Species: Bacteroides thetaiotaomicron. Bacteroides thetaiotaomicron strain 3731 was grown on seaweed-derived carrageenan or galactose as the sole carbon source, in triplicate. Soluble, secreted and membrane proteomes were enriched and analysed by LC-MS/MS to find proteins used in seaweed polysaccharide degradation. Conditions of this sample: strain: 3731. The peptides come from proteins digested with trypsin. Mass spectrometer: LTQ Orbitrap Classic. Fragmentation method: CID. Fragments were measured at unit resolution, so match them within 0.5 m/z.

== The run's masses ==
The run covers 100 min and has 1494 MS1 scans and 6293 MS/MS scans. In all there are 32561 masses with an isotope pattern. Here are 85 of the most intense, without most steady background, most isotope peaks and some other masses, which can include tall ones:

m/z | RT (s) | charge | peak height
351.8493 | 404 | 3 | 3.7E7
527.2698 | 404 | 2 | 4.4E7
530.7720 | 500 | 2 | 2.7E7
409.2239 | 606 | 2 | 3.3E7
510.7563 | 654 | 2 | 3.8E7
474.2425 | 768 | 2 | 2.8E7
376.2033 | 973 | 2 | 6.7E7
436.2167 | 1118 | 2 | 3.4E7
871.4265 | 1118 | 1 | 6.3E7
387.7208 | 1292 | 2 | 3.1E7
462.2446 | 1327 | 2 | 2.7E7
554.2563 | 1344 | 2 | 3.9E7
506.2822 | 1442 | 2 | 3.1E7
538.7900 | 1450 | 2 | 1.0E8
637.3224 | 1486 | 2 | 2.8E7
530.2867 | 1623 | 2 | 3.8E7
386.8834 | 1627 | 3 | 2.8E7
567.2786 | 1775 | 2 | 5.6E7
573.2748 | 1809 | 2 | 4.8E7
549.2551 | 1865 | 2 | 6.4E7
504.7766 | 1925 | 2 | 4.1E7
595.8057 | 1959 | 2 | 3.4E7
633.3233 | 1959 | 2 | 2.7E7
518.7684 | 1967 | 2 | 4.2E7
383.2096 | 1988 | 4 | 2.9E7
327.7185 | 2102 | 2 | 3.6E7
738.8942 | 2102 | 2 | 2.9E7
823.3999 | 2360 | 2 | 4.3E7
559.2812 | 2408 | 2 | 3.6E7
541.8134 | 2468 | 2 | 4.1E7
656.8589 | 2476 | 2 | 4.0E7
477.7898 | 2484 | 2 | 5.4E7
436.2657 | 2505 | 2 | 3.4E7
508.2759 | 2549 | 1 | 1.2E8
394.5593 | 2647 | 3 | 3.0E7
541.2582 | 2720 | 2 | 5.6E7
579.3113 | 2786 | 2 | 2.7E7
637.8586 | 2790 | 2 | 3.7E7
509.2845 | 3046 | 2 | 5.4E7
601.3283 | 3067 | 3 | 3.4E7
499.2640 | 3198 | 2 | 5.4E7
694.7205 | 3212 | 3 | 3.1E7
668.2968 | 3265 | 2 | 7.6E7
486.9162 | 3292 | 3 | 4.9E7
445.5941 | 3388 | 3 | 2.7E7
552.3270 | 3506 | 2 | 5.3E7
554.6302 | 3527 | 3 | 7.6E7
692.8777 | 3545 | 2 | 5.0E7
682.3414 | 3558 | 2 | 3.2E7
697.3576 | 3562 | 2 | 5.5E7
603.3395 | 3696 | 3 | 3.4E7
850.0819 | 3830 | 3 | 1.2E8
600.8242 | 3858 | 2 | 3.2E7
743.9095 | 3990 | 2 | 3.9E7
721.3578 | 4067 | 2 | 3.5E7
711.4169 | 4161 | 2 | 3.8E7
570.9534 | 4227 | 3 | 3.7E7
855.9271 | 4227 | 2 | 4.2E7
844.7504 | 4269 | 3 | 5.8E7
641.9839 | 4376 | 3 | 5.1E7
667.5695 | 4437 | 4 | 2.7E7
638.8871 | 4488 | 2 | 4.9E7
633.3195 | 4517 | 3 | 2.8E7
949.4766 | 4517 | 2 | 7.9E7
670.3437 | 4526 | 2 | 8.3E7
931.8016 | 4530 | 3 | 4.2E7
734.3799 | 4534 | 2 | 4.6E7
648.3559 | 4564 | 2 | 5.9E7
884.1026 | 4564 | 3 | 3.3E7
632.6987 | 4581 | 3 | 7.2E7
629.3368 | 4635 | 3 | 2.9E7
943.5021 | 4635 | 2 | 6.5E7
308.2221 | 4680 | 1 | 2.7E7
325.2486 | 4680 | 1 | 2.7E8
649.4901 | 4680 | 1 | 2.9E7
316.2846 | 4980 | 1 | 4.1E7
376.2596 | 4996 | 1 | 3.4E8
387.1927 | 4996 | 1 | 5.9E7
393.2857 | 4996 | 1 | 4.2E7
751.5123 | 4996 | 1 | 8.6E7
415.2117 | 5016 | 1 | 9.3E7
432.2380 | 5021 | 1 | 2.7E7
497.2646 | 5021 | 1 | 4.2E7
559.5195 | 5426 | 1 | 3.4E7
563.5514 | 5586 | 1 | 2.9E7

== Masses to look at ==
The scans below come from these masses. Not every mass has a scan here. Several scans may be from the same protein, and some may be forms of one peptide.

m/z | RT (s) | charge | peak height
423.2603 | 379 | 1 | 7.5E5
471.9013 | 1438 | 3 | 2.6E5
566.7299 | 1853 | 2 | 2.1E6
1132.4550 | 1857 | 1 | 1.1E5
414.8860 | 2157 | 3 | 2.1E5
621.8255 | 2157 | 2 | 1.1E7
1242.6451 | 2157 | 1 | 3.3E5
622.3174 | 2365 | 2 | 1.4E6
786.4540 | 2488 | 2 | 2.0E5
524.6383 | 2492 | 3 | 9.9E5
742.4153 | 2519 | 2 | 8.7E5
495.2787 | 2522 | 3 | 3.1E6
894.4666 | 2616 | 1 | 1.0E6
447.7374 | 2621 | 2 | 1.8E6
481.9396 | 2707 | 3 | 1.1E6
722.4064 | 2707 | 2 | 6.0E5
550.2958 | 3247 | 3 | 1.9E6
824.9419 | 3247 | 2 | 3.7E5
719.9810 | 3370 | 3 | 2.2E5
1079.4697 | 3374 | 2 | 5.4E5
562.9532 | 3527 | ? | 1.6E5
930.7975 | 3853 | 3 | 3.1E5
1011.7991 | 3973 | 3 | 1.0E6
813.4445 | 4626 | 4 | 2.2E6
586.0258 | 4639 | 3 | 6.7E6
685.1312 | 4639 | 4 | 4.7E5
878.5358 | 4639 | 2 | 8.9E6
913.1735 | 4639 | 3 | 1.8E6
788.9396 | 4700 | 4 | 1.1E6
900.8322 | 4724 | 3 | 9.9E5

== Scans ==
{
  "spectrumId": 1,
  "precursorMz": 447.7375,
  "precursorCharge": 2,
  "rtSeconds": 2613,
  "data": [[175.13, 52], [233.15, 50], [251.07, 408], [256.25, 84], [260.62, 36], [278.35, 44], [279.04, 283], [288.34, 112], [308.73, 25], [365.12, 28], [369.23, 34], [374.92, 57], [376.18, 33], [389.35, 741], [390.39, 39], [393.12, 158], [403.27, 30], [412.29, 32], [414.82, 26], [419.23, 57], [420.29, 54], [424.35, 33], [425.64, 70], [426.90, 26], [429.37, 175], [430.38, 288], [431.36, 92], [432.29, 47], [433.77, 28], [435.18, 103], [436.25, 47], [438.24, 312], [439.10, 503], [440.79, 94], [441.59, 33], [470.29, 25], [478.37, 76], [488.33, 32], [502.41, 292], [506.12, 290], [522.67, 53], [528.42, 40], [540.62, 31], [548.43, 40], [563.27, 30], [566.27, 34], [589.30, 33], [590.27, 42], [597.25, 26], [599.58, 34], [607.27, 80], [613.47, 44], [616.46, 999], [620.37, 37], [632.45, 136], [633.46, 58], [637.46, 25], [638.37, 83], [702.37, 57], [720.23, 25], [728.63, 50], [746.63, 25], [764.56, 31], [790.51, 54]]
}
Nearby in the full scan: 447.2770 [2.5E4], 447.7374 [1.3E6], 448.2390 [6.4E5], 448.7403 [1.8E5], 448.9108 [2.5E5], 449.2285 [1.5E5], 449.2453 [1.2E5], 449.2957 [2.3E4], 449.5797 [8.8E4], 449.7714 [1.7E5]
Peaks accounted for: 175.13: y1 +R, 288.34: y2 +L, 389.35: y3 +T, 502.41: y4 +I, 616.46: y5 +N, 279.04: b2 +DY, 393.12: b3 +N, 506.12: b4 +I, 607.27: b5 +T, 376.18: b3-17, 488.33: b4-18, 589.30: b5-18, 590.27: b5-17, 702.37: b6-18, 251.07: a2, 365.12: a3, 439.10: parent-18^2+
What it could be:
#1 DYNITLR	high, 99%

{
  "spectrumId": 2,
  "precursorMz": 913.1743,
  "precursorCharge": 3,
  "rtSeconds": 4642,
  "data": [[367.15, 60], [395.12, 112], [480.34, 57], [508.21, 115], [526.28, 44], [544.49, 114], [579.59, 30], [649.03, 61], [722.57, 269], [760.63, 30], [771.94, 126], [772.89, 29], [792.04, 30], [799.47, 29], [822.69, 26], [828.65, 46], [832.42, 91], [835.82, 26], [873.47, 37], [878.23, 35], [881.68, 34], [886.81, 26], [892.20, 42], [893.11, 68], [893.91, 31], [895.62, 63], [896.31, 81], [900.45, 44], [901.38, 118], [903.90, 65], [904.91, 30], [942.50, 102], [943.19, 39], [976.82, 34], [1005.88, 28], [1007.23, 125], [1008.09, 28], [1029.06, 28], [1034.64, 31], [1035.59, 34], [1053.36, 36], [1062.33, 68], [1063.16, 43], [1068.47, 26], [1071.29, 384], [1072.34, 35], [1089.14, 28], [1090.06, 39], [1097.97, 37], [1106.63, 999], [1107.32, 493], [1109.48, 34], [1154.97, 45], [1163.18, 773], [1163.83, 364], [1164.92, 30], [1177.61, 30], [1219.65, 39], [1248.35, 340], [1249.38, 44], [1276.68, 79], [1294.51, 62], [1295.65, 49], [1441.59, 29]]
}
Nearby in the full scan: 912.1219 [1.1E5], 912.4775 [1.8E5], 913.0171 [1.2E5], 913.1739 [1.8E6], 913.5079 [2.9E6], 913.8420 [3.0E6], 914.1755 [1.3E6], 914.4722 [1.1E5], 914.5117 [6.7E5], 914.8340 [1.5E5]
Peaks accounted for: 544.49: y5, 873.47: y8 +LTD, 649.03: y12^2+, 722.57: y13^2+ +F, 771.94: y14^2+ +V, 828.65: y15^2+ +L, 893.11: y16^2+ +E, 942.50: y17^2+ +V, 1007.23: y18^2+ +E, 1071.29: y19^2+ +Q, 1106.63: y20^2+ +A, 1163.18: y21^2+ +I, 1219.65: y22^2+ +L, 1248.35: y23^2+ +G, 832.42: y23^3+, 395.12: b4-18, 508.21: b5-18, 1177.61: b11-18, 1276.68: b12-18
What it could be:
#1 EIGLIAQEVELVFPNLVLTDPDGKK	high, 99%

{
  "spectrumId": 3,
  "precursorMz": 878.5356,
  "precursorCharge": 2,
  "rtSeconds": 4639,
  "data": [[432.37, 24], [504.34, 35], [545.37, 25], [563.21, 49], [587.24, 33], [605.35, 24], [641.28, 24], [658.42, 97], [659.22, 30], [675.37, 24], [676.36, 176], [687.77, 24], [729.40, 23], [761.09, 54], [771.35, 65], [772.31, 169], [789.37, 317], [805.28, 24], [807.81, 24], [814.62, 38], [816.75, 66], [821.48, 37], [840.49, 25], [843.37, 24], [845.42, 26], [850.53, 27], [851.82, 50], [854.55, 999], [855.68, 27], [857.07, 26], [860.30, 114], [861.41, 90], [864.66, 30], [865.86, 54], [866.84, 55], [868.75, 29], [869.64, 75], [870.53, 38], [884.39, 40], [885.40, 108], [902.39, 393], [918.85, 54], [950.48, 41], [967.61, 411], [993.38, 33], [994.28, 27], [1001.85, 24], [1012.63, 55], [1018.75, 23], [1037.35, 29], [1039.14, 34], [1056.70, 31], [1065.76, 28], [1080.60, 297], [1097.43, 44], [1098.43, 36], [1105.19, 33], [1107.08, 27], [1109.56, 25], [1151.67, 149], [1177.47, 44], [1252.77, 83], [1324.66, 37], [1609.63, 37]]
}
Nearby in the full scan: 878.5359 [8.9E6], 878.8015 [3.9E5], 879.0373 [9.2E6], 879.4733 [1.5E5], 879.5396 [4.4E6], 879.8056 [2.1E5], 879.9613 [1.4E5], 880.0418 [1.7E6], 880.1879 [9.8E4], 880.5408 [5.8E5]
Peaks accounted for: 432.37: y4, 545.37: y5 +I, 658.42: y6 +L, 854.55: y8 +PV, 967.61: y9 +I, 1151.67: y11 +AL, 1252.77: y12 +T, 504.34: b4, 605.35: b5 +T, 676.36: b6 +A, 789.37: b7 +L, 902.39: b8 +I, 1324.66: b12, 641.28: y6-17, 950.48: y9-17, 587.24: b5-18, 771.35: b7-18, 772.31: b7-17, 885.40: b8-17, 1080.60: y10 or b10-18, 869.64: parent-18^2+, 855.68: y8 isotope
What it could be:
#1 LINYTALIPVLIDAVK	high, 99%

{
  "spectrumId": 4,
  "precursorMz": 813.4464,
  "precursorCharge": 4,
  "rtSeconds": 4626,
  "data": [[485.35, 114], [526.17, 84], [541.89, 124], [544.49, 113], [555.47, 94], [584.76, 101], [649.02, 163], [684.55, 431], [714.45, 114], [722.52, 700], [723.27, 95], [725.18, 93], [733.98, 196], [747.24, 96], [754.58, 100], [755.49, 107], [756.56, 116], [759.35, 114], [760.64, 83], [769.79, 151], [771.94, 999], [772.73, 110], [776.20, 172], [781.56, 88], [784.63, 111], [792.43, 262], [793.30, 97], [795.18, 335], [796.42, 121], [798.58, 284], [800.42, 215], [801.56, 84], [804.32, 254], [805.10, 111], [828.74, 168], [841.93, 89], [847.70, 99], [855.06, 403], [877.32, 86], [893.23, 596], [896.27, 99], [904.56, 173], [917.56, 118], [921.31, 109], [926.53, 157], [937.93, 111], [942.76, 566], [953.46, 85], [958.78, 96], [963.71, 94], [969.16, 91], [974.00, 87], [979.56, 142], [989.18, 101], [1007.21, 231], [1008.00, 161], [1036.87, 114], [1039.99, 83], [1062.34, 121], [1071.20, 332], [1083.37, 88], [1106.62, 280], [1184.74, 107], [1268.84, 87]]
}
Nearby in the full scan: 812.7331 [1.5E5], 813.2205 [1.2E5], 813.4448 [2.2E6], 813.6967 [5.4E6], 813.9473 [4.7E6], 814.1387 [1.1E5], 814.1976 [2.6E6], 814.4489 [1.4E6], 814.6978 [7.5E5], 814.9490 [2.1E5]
Against scan 2, this peptide measures about 513.26 Da heavier. The peaks in common include that scan's y13^2+, y14^2+, y15^2+, y16^2+, y17^2+, y18^2+, y19^2+ and y20^2+.
Peaks accounted for: 544.49: y5, 649.02: y12^2+, 722.52: y13^2+ +F, 771.94: y14^2+ +V, 828.74: y15^2+ +L, 893.23: y16^2+ +E, 942.76: y17^2+ +V, 1007.21: y18^2+ +E, 1071.20: y19^2+ +Q, 1106.62: y20^2+ +A, 756.56: b8, 926.53: b10 +GL, 684.55: b14^2+, 733.98: b15^2+ +V, 798.58: b16^2+ +E, 855.06: b17^2+ +L, 904.56: b18^2+ +V
What it could be:
#1 VGGDGKEIGLIAQEVELVFPNLVLTDPDGKK	fairly high, 90%

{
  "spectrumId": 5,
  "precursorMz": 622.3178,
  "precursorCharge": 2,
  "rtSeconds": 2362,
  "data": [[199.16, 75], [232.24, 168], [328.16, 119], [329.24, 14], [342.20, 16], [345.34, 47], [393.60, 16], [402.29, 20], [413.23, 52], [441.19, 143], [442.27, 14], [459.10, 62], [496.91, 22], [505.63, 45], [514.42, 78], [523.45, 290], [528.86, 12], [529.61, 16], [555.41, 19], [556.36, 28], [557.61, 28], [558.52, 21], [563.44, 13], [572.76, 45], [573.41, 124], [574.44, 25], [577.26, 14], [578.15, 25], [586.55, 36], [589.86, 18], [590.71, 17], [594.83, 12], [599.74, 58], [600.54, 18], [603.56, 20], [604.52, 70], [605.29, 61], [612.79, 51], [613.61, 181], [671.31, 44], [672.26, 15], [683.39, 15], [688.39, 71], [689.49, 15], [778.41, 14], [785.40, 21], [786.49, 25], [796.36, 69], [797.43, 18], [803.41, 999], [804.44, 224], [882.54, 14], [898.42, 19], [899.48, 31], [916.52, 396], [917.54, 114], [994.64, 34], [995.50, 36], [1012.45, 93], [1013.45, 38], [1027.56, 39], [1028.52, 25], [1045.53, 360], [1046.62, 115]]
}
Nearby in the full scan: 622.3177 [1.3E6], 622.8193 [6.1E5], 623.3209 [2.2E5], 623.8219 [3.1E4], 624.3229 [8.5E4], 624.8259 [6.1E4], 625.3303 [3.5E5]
Peaks accounted for: 232.24: y2 +GR, 345.34: y3 +I, 573.41: y5 +NN, 688.39: y6 +D, 803.41: y7 +N[Deamidated], 402.29: y7^2+, 916.52: y8 +L, 1045.53: y9 +E, 523.45: y9^2+, 199.16: b2 +VV, 328.16: b3 +E, 441.19: b4 +L, 1012.45: b9, 786.49: y7-17, 1027.56: y9-18, 994.64: b9-18, 995.50: b9-17, 413.23: a4, 613.61: parent-18^2+, 574.44: y5 isotope, 689.49: y6 isotope, 804.44: y7 isotope, 917.54: y8 isotope, 1013.45: b9 isotope, 1046.62: y9 isotope
What it could be:
#1 VVELN[Deamidated]DNNIGR	fairly high, 85%
#2 VVELNDN[Deamidated]NIGR	very low, 10%

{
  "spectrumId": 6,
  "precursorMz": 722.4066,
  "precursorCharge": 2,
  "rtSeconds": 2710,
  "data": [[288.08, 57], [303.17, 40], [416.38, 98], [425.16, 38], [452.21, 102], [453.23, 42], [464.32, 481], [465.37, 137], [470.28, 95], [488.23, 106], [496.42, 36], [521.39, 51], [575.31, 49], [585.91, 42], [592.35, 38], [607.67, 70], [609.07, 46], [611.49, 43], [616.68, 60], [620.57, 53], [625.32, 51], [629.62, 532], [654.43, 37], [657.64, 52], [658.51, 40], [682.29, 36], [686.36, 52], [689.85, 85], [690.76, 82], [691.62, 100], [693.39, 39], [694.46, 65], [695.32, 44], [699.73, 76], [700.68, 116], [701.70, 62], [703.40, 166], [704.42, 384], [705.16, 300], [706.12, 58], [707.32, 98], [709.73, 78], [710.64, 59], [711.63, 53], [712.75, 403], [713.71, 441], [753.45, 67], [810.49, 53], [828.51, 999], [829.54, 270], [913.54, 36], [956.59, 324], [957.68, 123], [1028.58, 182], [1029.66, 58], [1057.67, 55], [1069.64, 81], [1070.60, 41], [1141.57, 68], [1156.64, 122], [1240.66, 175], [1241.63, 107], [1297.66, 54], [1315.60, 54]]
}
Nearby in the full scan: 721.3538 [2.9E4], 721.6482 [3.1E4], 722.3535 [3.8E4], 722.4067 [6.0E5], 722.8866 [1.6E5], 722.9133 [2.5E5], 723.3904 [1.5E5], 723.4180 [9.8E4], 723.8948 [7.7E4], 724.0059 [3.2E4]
Peaks accounted for: 303.17: y3 +VGK, 416.38: y4 +L, 828.51: y8, 956.59: y9 +K, 1069.64: y10 +L, 585.91: y11^2+ +T, 629.62: y12^2+ +S, 488.23: b5, 913.54: b9, 1028.58: b10 +D, 1141.57: b11 +L, 1240.66: b12 +V, 1297.66: b13 +G, 810.49: y8-18, 470.28: b5-18, 713.71: parent-18^2+, 829.54: y8 isotope, 957.68: y9 isotope, 1029.66: b10 isotope, 1070.60: y10 isotope, 1241.63: b12 isotope
What it could be:
#1 GESTLKPSIDLVGK	high, 99%

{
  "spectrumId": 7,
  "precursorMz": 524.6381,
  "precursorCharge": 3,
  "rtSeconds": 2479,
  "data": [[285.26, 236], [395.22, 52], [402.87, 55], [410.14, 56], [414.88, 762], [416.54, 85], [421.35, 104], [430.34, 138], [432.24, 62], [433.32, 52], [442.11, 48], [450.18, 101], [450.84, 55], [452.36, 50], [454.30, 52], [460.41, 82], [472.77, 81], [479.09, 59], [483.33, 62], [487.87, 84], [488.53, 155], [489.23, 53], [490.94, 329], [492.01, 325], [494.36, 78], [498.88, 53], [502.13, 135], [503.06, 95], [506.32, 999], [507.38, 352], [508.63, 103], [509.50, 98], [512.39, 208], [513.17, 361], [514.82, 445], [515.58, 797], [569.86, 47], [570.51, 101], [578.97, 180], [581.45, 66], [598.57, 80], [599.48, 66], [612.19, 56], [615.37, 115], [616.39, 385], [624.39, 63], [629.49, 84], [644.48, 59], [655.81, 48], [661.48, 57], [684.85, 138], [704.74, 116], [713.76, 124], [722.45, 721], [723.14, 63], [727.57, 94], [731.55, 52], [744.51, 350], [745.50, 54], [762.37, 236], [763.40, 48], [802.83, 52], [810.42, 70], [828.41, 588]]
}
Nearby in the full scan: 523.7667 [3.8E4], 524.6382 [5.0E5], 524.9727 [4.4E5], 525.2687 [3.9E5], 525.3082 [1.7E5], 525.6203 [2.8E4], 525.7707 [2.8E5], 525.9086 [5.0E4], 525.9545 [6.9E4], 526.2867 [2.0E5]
Compared with scan 6, the neutral mass is about 128.09 Da heavier. Shared peaks include scan 6's y4, y8 and y12^2+. Moved by the same mass: that scan's b5 to 616.39 (b6 here).
Peaks accounted for: 416.54: y4, 644.48: y6 +ID, 731.55: y7 +S, 828.41: y8 +P, 414.88: y8^2+, 629.49: y12^2+, 722.45: y14^2+ +GE, 616.39: b6, 744.51: b7 +K, 421.35: b8^2+ +P, 578.97: b11^2+ +SID, 285.26: y3-18, 512.39: b10-18^2+, 684.85: b13^2+ or y13-18^2+, 713.76: b14^2+ or y14-18^2+, 745.50: b7 isotope
What it could be:
#1 KGESTLKPSIDLVGK	high, 99%

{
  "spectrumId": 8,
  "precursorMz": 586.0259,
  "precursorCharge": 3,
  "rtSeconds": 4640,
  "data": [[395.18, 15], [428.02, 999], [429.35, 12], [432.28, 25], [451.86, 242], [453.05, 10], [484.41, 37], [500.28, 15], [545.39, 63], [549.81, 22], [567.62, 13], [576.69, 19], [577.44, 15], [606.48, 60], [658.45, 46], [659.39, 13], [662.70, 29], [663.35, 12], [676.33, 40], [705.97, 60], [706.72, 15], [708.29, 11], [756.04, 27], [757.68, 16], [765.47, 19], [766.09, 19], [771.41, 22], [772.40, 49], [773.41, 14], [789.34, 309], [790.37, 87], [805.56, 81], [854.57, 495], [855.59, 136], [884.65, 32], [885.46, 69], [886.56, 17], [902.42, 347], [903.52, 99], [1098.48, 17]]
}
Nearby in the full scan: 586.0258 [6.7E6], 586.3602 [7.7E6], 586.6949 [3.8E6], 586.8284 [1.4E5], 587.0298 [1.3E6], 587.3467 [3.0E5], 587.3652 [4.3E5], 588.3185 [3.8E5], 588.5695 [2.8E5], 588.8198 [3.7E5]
Same neutral mass as scan 3, in a different charge state and at about the same time. The peaks in common include that scan's b6, b7, b8, y4, y5, y6 and y8.
Peaks accounted for: 432.28: y4, 545.39: y5 +I, 658.45: y6 +L, 854.57: y8 +PV, 428.02: y8^2+, 484.41: y9^2+ +I, 676.33: b6, 789.34: b7 +L, 902.42: b8 +I, 451.86: b8^2+, 549.81: b10^2+ +PV, 606.48: b11^2+ +L, 756.04: b14^2+ +IDA, 805.56: b15^2+ +V, 771.41: b7-18, 772.40: b7-17, 885.46: b8-17, 659.39: y6 isotope, 773.41: b7-17 isotope, 790.37: b7 isotope, 855.59: y8 isotope, 886.56: b8-17 isotope, 903.52: b8 isotope
What it could be:
#1 LINYTALIPVLIDAVK	high, 99%

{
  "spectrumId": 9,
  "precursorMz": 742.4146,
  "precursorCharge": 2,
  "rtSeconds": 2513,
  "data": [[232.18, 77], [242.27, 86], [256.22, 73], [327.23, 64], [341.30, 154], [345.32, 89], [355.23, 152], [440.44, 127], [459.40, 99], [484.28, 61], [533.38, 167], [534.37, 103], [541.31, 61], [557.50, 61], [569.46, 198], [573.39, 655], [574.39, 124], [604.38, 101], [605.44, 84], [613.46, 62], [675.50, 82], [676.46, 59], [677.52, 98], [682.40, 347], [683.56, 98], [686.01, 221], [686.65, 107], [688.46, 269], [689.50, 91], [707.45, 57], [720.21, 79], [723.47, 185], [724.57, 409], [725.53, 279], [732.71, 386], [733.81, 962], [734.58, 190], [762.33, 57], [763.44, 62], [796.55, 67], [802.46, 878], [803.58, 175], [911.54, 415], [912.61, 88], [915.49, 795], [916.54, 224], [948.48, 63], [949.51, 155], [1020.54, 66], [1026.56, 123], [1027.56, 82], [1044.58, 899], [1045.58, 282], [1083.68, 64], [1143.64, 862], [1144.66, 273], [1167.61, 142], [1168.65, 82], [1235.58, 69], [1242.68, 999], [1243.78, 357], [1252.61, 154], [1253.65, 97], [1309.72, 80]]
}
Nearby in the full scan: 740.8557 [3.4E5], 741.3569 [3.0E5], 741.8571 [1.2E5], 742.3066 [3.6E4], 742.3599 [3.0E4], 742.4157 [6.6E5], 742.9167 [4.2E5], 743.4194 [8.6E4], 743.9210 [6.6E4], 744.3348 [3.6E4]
Against scan 5, the neutral mass is about 240.19 Da heavier. Shared peaks include that scan's y2, y3, y5 and y6. Moved by the same mass: that scan's b9 to 1252.61 (b11 here).
Peaks accounted for: 232.18: y2 +GR, 345.32: y3 +I, 459.40: y4 +N, 573.39: y5 +N, 688.46: y6 +D, 802.46: y7 +N, 915.49: y8 +L, 1044.58: y9 +E, 1143.64: y10 +V, 1242.68: y11 +V, 686.01: y12^2+ +K, 242.27: b2 +IK, 341.30: b3 +V, 440.44: b4 +V, 569.46: b5 +E, 682.40: b6 +L, 796.55: b7 +N, 911.54: b8 +D, 1252.61: b11 +NNI, 1309.72: b12 +G, 327.23: y3-18, 1026.56: y9-18, 1235.58: b11-17, 541.31: a5, 733.81: parent-18^2+, 574.39: y5 isotope, 683.56: b6 isotope, 689.50: y6 isotope, 803.58: y7 isotope, 912.61: b8 isotope, 916.54: y8 isotope, 1045.58: y9 isotope, 1144.66: y10 isotope, 1243.78: y11 isotope, 1253.65: b11 isotope
What it could be:
#1 IKVVELNDNNIGR	high, 99%

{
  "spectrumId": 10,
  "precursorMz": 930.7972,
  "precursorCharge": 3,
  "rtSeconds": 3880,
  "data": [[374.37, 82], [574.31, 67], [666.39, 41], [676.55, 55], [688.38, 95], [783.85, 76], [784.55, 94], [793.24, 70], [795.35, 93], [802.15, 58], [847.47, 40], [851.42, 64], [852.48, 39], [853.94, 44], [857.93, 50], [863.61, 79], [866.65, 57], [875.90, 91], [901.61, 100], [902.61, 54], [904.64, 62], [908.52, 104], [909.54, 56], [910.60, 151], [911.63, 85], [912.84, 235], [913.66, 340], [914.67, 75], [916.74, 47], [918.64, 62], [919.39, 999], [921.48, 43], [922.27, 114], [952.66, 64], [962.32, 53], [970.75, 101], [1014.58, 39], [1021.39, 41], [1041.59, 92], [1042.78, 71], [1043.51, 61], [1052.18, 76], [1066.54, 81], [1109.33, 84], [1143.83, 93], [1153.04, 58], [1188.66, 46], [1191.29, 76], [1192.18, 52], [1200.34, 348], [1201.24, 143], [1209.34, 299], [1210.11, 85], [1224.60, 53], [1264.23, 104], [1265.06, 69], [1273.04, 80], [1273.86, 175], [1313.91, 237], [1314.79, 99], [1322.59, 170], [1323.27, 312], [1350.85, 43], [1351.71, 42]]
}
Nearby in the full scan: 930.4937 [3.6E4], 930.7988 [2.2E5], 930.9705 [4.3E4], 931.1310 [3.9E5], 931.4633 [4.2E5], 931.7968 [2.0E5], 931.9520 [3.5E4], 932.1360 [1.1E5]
Peaks accounted for: 374.37: y3 +QVK, 574.31: y5 +SI, 688.38: y6 +N, 851.42: y7 +Y, 952.66: y8 +T, 1066.54: y9 +N, 1224.60: y11 +GT, 802.15: y14^2+ +YNT, 875.90: y15^2+ +F, 1041.59: b9, 1188.66: b10 +F, 676.55: b11^2+ +Y, 783.85: b13^2+ +NT, 970.75: b17^2+, 1052.18: b18^2+ +Y, 1109.33: b19^2+ +N, 1209.34: b21^2+ +SI, 1273.04: b22^2+ +Q, 1322.59: b23^2+ +V, 1200.34: b21-18^2+, 1264.23: b22-18^2+, 1313.91: b23-18^2+, 852.48: y7 isotope, 1042.78: b9 isotope
What it could be:
#1 IASHYDQIIFYNTGTNTYNSIQVK	high, 99%

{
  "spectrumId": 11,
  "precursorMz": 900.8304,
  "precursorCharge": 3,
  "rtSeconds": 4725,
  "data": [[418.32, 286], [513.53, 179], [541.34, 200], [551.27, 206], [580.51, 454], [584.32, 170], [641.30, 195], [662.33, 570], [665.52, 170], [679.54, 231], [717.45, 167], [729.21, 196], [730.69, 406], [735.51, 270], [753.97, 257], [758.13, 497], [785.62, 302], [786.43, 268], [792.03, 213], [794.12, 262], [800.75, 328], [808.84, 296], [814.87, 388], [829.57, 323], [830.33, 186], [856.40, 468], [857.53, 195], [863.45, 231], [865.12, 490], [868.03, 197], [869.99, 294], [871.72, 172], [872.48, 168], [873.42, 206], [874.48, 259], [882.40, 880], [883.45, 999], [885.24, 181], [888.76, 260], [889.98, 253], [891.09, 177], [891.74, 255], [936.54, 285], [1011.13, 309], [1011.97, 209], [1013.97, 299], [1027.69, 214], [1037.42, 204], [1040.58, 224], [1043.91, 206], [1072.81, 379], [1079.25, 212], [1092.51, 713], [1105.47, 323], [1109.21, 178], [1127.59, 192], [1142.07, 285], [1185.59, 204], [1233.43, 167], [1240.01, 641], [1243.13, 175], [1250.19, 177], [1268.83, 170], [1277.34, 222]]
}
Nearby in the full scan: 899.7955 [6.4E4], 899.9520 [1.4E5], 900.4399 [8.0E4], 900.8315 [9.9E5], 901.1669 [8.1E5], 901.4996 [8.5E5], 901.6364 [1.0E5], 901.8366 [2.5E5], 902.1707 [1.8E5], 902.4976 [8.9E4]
Peaks accounted for: 418.32: y4, 730.69: y7 +NVV, 829.57: y8 +V, 1072.81: y11 +TAA, 580.51: b6, 814.87: b17^2+, 936.54: b20^2+ +TAA, 1092.51: b23^2+ +VNV
What it could be:
#1 EAPQGPAPIPGNIMAAITAAVNVVTLGK	fairly high, 90%

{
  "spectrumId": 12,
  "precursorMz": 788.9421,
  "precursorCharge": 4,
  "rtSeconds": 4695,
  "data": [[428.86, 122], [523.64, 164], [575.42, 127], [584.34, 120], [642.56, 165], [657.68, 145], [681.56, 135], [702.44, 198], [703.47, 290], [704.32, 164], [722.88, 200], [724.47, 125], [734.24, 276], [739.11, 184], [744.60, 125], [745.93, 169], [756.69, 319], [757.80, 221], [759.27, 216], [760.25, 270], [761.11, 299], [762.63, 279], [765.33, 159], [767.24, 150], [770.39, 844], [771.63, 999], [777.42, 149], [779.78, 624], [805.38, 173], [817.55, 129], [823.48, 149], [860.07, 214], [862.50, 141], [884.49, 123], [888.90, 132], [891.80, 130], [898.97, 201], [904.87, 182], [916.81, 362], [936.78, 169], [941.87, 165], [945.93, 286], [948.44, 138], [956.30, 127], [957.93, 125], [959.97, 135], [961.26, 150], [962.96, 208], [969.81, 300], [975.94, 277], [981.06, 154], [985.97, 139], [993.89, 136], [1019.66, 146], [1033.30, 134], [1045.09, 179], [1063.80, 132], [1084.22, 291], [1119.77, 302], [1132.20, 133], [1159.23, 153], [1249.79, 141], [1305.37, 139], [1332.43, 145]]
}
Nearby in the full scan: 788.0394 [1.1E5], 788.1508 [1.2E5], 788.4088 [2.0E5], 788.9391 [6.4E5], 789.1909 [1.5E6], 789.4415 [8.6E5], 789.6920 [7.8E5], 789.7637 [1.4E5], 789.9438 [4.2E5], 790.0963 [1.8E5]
Peaks accounted for: no ion series assigned
What it could be: not identified

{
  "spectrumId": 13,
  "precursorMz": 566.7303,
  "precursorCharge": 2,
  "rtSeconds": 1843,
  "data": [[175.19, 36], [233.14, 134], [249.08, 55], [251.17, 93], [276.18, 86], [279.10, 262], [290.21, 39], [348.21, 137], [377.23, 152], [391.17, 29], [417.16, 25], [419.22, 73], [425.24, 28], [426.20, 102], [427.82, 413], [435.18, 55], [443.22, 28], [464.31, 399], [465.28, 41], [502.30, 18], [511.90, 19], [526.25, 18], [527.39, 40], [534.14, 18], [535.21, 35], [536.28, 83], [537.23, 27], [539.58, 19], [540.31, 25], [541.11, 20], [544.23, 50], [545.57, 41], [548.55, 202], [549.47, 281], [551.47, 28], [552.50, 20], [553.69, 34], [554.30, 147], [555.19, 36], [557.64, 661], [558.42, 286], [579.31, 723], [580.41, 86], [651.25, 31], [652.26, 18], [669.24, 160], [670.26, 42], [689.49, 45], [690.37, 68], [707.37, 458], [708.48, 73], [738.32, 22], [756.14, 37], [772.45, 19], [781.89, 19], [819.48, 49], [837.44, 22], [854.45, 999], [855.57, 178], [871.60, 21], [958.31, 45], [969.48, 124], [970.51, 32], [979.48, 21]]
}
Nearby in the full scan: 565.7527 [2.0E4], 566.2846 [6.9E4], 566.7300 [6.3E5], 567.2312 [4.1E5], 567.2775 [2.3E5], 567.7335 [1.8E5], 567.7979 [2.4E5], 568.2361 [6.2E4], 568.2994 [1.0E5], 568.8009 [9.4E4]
Peaks accounted for: 175.19: y1 +R, 290.21: y2 +D, 377.23: y3 +S, 464.31: y4 +S, 579.31: y5 +D, 707.37: y6 +Q, 854.45: y7 +F, 427.82: y7^2+, 969.48: y8 +D, 279.10: b2 +YD, 426.20: b3 +F, 554.30: b4 +Q, 669.24: b5 +D, 958.31: b8 +SSD, 690.37: y6-17, 837.44: y7-17, 536.28: b4-18, 651.25: b5-18, 738.32: b6-18, 251.17: a2, 557.64: parent-18^2+, 465.28: y4 isotope, 555.19: b4 isotope, 580.41: y5 isotope, 670.26: b5 isotope, 708.48: y6 isotope, 855.57: y7 isotope, 970.51: y8 isotope
What it could be:
#1 YDFQDSSDR	high, 99%

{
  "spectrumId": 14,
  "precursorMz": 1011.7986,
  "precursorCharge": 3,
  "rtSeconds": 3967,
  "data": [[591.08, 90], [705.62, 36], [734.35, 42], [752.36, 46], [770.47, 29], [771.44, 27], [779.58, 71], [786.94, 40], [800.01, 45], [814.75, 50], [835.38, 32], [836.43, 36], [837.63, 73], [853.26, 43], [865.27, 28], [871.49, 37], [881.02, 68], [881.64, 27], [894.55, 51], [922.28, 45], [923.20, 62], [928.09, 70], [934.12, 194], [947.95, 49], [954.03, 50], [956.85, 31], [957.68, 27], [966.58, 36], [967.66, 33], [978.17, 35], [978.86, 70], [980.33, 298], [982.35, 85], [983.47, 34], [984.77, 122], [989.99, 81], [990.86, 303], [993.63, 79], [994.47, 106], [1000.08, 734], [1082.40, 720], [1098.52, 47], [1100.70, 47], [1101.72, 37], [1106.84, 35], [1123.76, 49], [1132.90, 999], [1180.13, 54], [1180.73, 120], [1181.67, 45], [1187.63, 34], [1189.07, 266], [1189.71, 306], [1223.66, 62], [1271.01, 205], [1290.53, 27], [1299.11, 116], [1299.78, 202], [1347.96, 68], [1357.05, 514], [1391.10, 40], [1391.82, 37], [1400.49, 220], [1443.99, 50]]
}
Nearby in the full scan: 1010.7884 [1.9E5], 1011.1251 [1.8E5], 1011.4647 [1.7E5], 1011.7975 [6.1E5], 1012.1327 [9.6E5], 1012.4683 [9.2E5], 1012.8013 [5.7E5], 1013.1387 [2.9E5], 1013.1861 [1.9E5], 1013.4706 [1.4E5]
Peaks accounted for: 779.58: y6, 894.55: y7 +D, 1180.73: y10 +GTK, 591.08: y10^2+, 786.94: y13^2+ +YND, 837.63: y14^2+ +T, 881.02: y15^2+ +S, 980.33: y17^2+ +PT, 1082.40: y19^2+ +FG, 1132.90: y20^2+ +T, 1189.07: y21^2+ +L, 1271.01: y22^2+ +Y, 1299.11: y23^2+ +G, 1357.05: y24^2+ +N[Deamidated], 1400.49: y25^2+ +S, 934.12: y25^3+, 770.47: b7, 871.49: b8 +T, 752.36: b7-18, 1181.67: y10 isotope
What it could be:
#1 M[Oxidation]SSN[Deamidated]GYLTFGPTSTYNDGTKDYNITLR	medium, 80%

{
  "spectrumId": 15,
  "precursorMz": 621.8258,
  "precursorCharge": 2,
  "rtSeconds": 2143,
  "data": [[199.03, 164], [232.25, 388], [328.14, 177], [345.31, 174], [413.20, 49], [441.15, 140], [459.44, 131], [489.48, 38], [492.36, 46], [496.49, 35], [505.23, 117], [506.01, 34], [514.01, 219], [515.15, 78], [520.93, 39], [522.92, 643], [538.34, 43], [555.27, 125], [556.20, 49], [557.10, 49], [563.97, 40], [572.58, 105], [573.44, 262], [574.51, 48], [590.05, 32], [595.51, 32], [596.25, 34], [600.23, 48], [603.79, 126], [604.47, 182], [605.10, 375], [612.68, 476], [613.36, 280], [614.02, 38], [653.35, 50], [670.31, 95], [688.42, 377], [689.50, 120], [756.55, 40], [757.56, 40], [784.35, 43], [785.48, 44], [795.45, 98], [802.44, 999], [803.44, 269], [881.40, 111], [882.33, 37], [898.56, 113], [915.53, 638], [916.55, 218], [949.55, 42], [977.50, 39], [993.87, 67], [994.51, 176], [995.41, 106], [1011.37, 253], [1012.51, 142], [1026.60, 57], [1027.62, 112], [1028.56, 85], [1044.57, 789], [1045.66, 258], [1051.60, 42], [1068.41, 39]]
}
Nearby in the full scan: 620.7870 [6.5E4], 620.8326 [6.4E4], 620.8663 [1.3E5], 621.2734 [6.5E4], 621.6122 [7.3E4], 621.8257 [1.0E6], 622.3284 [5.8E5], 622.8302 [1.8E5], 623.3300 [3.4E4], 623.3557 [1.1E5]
Relative to scan 5, the neutral mass is about 0.98 Da lighter. The peaks in common include scan 5's b2, b3, b4, y2, y3, y5 and y6.
Peaks accounted for: 232.25: y2 +GR, 345.31: y3 +I, 459.44: y4 +N, 573.44: y5 +N, 688.42: y6 +D, 802.44: y7 +N, 915.53: y8 +L, 1044.57: y9 +E, 522.92: y9^2+, 572.58: y10^2+ +V, 199.03: b2 +VV, 328.14: b3 +E, 441.15: b4 +L, 555.27: b5 +N, 670.31: b6 +D, 898.56: b8 +NN, 1011.37: b9 +I, 1068.41: b10 +G, 785.48: y7-17, 1026.60: y9-18, 1027.62: y9-17, 514.01: y9-18^2+, 538.34: b5-17, 653.35: b6-17, 881.40: b8-17, 994.51: b9-17, 1051.60: b10-17, 413.20: a4, 756.55: a7, 612.68: parent-18^2+, 556.20: b5 isotope, 574.51: y5 isotope, 689.50: y6 isotope, 803.44: y7 isotope, 882.33: b8-17 isotope, 916.55: y8 isotope, 995.41: b9-17 isotope, 1012.51: b9 isotope, 1028.56: y9-17 isotope, 1045.66: y9 isotope
What it could be:
#1 VVELNDNNIGR	high, 99%

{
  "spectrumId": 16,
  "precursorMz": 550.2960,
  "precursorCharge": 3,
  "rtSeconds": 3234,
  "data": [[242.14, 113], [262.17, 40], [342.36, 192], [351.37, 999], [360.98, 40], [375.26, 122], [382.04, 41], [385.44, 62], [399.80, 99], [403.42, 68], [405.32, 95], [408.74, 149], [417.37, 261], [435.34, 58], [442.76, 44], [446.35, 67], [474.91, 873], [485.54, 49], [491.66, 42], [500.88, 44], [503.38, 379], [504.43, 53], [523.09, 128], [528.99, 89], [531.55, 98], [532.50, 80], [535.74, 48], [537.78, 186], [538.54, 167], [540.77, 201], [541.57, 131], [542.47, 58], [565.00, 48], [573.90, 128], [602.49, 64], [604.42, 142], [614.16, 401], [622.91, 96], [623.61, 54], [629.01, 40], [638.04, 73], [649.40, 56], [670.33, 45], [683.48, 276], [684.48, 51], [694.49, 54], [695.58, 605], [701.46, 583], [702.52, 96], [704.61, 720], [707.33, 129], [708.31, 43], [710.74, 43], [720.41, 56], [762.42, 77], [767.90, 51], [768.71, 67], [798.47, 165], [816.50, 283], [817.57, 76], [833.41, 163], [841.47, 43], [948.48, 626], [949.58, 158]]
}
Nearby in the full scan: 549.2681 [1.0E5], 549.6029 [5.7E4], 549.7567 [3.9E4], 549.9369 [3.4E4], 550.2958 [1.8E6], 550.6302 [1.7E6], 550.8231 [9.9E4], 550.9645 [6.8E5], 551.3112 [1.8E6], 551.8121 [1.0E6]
Peaks accounted for: 262.17: y2 +SR, 375.26: y3 +L, 446.35: y4 +A, 503.38: y5 +G, 604.42: y6 +T, 701.46: y7 +P, 351.37: y7^2+, 816.50: y8 +D, 500.88: y10^2+ +LA, 622.91: y12^2+ +PM[Oxidation], 704.61: y13^2+ +Y, 242.14: b2 +IK, 405.32: b3 +Y, 649.40: b5 +PM[Oxidation], 762.42: b6 +L, 833.41: b7 +A, 417.37: b7^2+, 948.48: b8 +D, 474.91: b8^2+, 573.90: b10^2+ +PT, 602.49: b11^2+ +G, 638.04: b12^2+ +A, 694.49: b13^2+ +L, 683.48: y7-18, 342.36: y7-18^2+, 798.47: y8-18, 399.80: y8-18^2+, 435.34: y9-18^2+, 695.58: y13-18^2+, 504.43: y5 isotope, 684.48: y7-18 isotope, 702.52: y7 isotope, 817.57: y8 isotope, 949.58: b8 isotope
What it could be:
#1 IKYPM[Oxidation]LADPTGALSR	high, 99%

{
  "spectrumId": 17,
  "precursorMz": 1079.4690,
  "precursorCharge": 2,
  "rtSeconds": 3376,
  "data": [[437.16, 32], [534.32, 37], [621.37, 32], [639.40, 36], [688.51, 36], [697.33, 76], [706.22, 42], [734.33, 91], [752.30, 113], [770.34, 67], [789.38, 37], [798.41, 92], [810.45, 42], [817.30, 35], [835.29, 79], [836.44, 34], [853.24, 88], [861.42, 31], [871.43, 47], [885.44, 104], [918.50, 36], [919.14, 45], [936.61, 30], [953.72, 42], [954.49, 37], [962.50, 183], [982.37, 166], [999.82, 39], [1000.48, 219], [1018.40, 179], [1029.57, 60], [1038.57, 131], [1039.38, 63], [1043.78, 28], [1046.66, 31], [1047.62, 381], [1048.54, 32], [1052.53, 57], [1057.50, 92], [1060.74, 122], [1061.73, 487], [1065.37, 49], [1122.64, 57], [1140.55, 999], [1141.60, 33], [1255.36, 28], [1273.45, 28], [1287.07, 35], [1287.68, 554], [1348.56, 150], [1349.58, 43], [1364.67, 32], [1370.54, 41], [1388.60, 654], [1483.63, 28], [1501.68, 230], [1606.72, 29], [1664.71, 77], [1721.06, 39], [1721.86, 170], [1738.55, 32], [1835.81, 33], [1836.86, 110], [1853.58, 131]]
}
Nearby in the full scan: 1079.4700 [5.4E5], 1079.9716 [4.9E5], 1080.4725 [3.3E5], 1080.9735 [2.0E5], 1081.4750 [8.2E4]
Peaks accounted for: 534.32: y5, 697.33: y6 +Y, 798.41: y7 +T, 885.44: y8 +S, 1140.55: y11 +GPT, 1287.68: y12 +F, 1388.60: y13 +T, 1501.68: y14 +L, 1664.71: y15 +Y, 1721.86: y16 +G, 861.42: y16^2+, 1836.86: y17 +N[Deamidated], 919.14: y17^2+, 962.50: y18^2+ +S, 437.16: b4, 770.34: b7 +GYL, 871.43: b8 +T, 1018.40: b9 +F, 1273.45: b12 +GPT, 1853.58: b17, 1122.64: y11-18, 1370.54: y13-18, 1483.63: y14-18, 752.30: b7-18, 853.24: b8-18, 1000.48: b9-18, 1057.50: b10-18, 1606.72: b15-18, 1835.81: b17-18, 1141.60: y11 isotope
What it could be:
#1 M[Oxidation]SSN[Deamidated]GYLTFGPTSTYNDGTK	fairly high, 95%

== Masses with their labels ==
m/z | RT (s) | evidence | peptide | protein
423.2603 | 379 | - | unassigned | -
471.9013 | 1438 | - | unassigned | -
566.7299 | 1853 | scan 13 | YDFQDSSDR | Tail fiber domain-containing protein (A0A1G1U954)
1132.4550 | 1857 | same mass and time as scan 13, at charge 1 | YDFQDSSDR | Tail fiber domain-containing protein (A0A1G1U954)
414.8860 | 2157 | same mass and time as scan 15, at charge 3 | VVELNDNNIGR | Alkyl hydroperoxide reductase C (Q8A3Z2)
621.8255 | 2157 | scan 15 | VVELNDNNIGR | Alkyl hydroperoxide reductase C (Q8A3Z2)
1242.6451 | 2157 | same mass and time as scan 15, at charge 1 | VVELNDNNIGR | Alkyl hydroperoxide reductase C (Q8A3Z2)
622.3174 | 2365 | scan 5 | VVELN[Deamidated]DNNIGR (site uncertain) | Alkyl hydroperoxide reductase C (Q8A3Z2)
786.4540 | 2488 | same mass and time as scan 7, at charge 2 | KGESTLKPSIDLVGK | Alkyl hydroperoxide reductase C (Q8A3Z2)
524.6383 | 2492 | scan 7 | KGESTLKPSIDLVGK | Alkyl hydroperoxide reductase C (Q8A3Z2)
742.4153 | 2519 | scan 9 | IKVVELNDNNIGR | Alkyl hydroperoxide reductase C (Q8A3Z2)
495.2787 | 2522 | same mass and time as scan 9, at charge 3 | IKVVELNDNNIGR | Alkyl hydroperoxide reductase C (Q8A3Z2)
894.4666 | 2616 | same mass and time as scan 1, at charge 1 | DYNITLR | Tail fiber domain-containing protein (A0A1G1U954)
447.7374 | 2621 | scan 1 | DYNITLR | Tail fiber domain-containing protein (A0A1G1U954)
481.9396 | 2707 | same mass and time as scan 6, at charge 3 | GESTLKPSIDLVGK | Alkyl hydroperoxide reductase C (Q8A3Z2)
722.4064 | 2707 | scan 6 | GESTLKPSIDLVGK | Alkyl hydroperoxide reductase C (Q8A3Z2)
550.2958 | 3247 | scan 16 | IKYPM[Oxidation]LADPTGALSR | Alkyl hydroperoxide reductase C (Q8A3Z2)
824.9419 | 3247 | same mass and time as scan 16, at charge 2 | IKYPM[Oxidation]LADPTGALSR | Alkyl hydroperoxide reductase C (Q8A3Z2)
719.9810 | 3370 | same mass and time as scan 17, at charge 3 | M[Oxidation]SSN[Deamidated]GYLTFGPTSTYNDGTK | Tail fiber domain-containing protein (A0A1G1U954)
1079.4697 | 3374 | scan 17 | M[Oxidation]SSN[Deamidated]GYLTFGPTSTYNDGTK | Tail fiber domain-containing protein (A0A1G1U954)
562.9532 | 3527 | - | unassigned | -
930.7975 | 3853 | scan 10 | IASHYDQIIFYNTGTNTYNSIQVK | Tail fiber domain-containing protein (A0A1G1U954)
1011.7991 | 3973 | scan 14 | M[Oxidation]SSN[Deamidated]GYLTFGPTSTYNDGTKDYNITLR (uncertain) | Tail fiber domain-containing protein (A0A1G1U954), if the peptide is right
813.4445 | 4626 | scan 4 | VGGDGKEIGLIAQEVELVFPNLVLTDPDGKK | Tail fiber domain-containing protein (A0A1G1U954)
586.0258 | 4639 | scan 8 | LINYTALIPVLIDAVK | Tail fiber domain-containing protein (A0A1G1U954)
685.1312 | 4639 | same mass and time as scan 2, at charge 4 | EIGLIAQEVELVFPNLVLTDPDGKK | Tail fiber domain-containing protein (A0A1G1U954)
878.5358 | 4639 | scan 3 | LINYTALIPVLIDAVK | Tail fiber domain-containing protein (A0A1G1U954)
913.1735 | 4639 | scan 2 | EIGLIAQEVELVFPNLVLTDPDGKK | Tail fiber domain-containing protein (A0A1G1U954)
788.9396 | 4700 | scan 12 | unassigned | -
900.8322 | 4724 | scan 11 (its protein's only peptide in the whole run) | EAPQGPAPIPGNIMAAITAAVNVVTLGK | OadG family protein (A0A174UGB3) (rests on one peptide)

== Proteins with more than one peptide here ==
- Scans 1, 2, 3, 4, 8, 10, 13 and 17: 7 peptides of Tail fiber domain-containing protein (GAN91_03070, A0A1G1U954). These scans cover residues 28-54, 79-102, 137-145 and 150-196 of its 210 residues. Scan 14 may belong here too.
- Scans 5, 6, 7, 9, 15 and 16: 5 peptides of Alkyl hydroperoxide reductase C (BT_2812, Q8A3Z2). These scans cover residues 93-107, 132-144 and 173-187 of its 188 residues.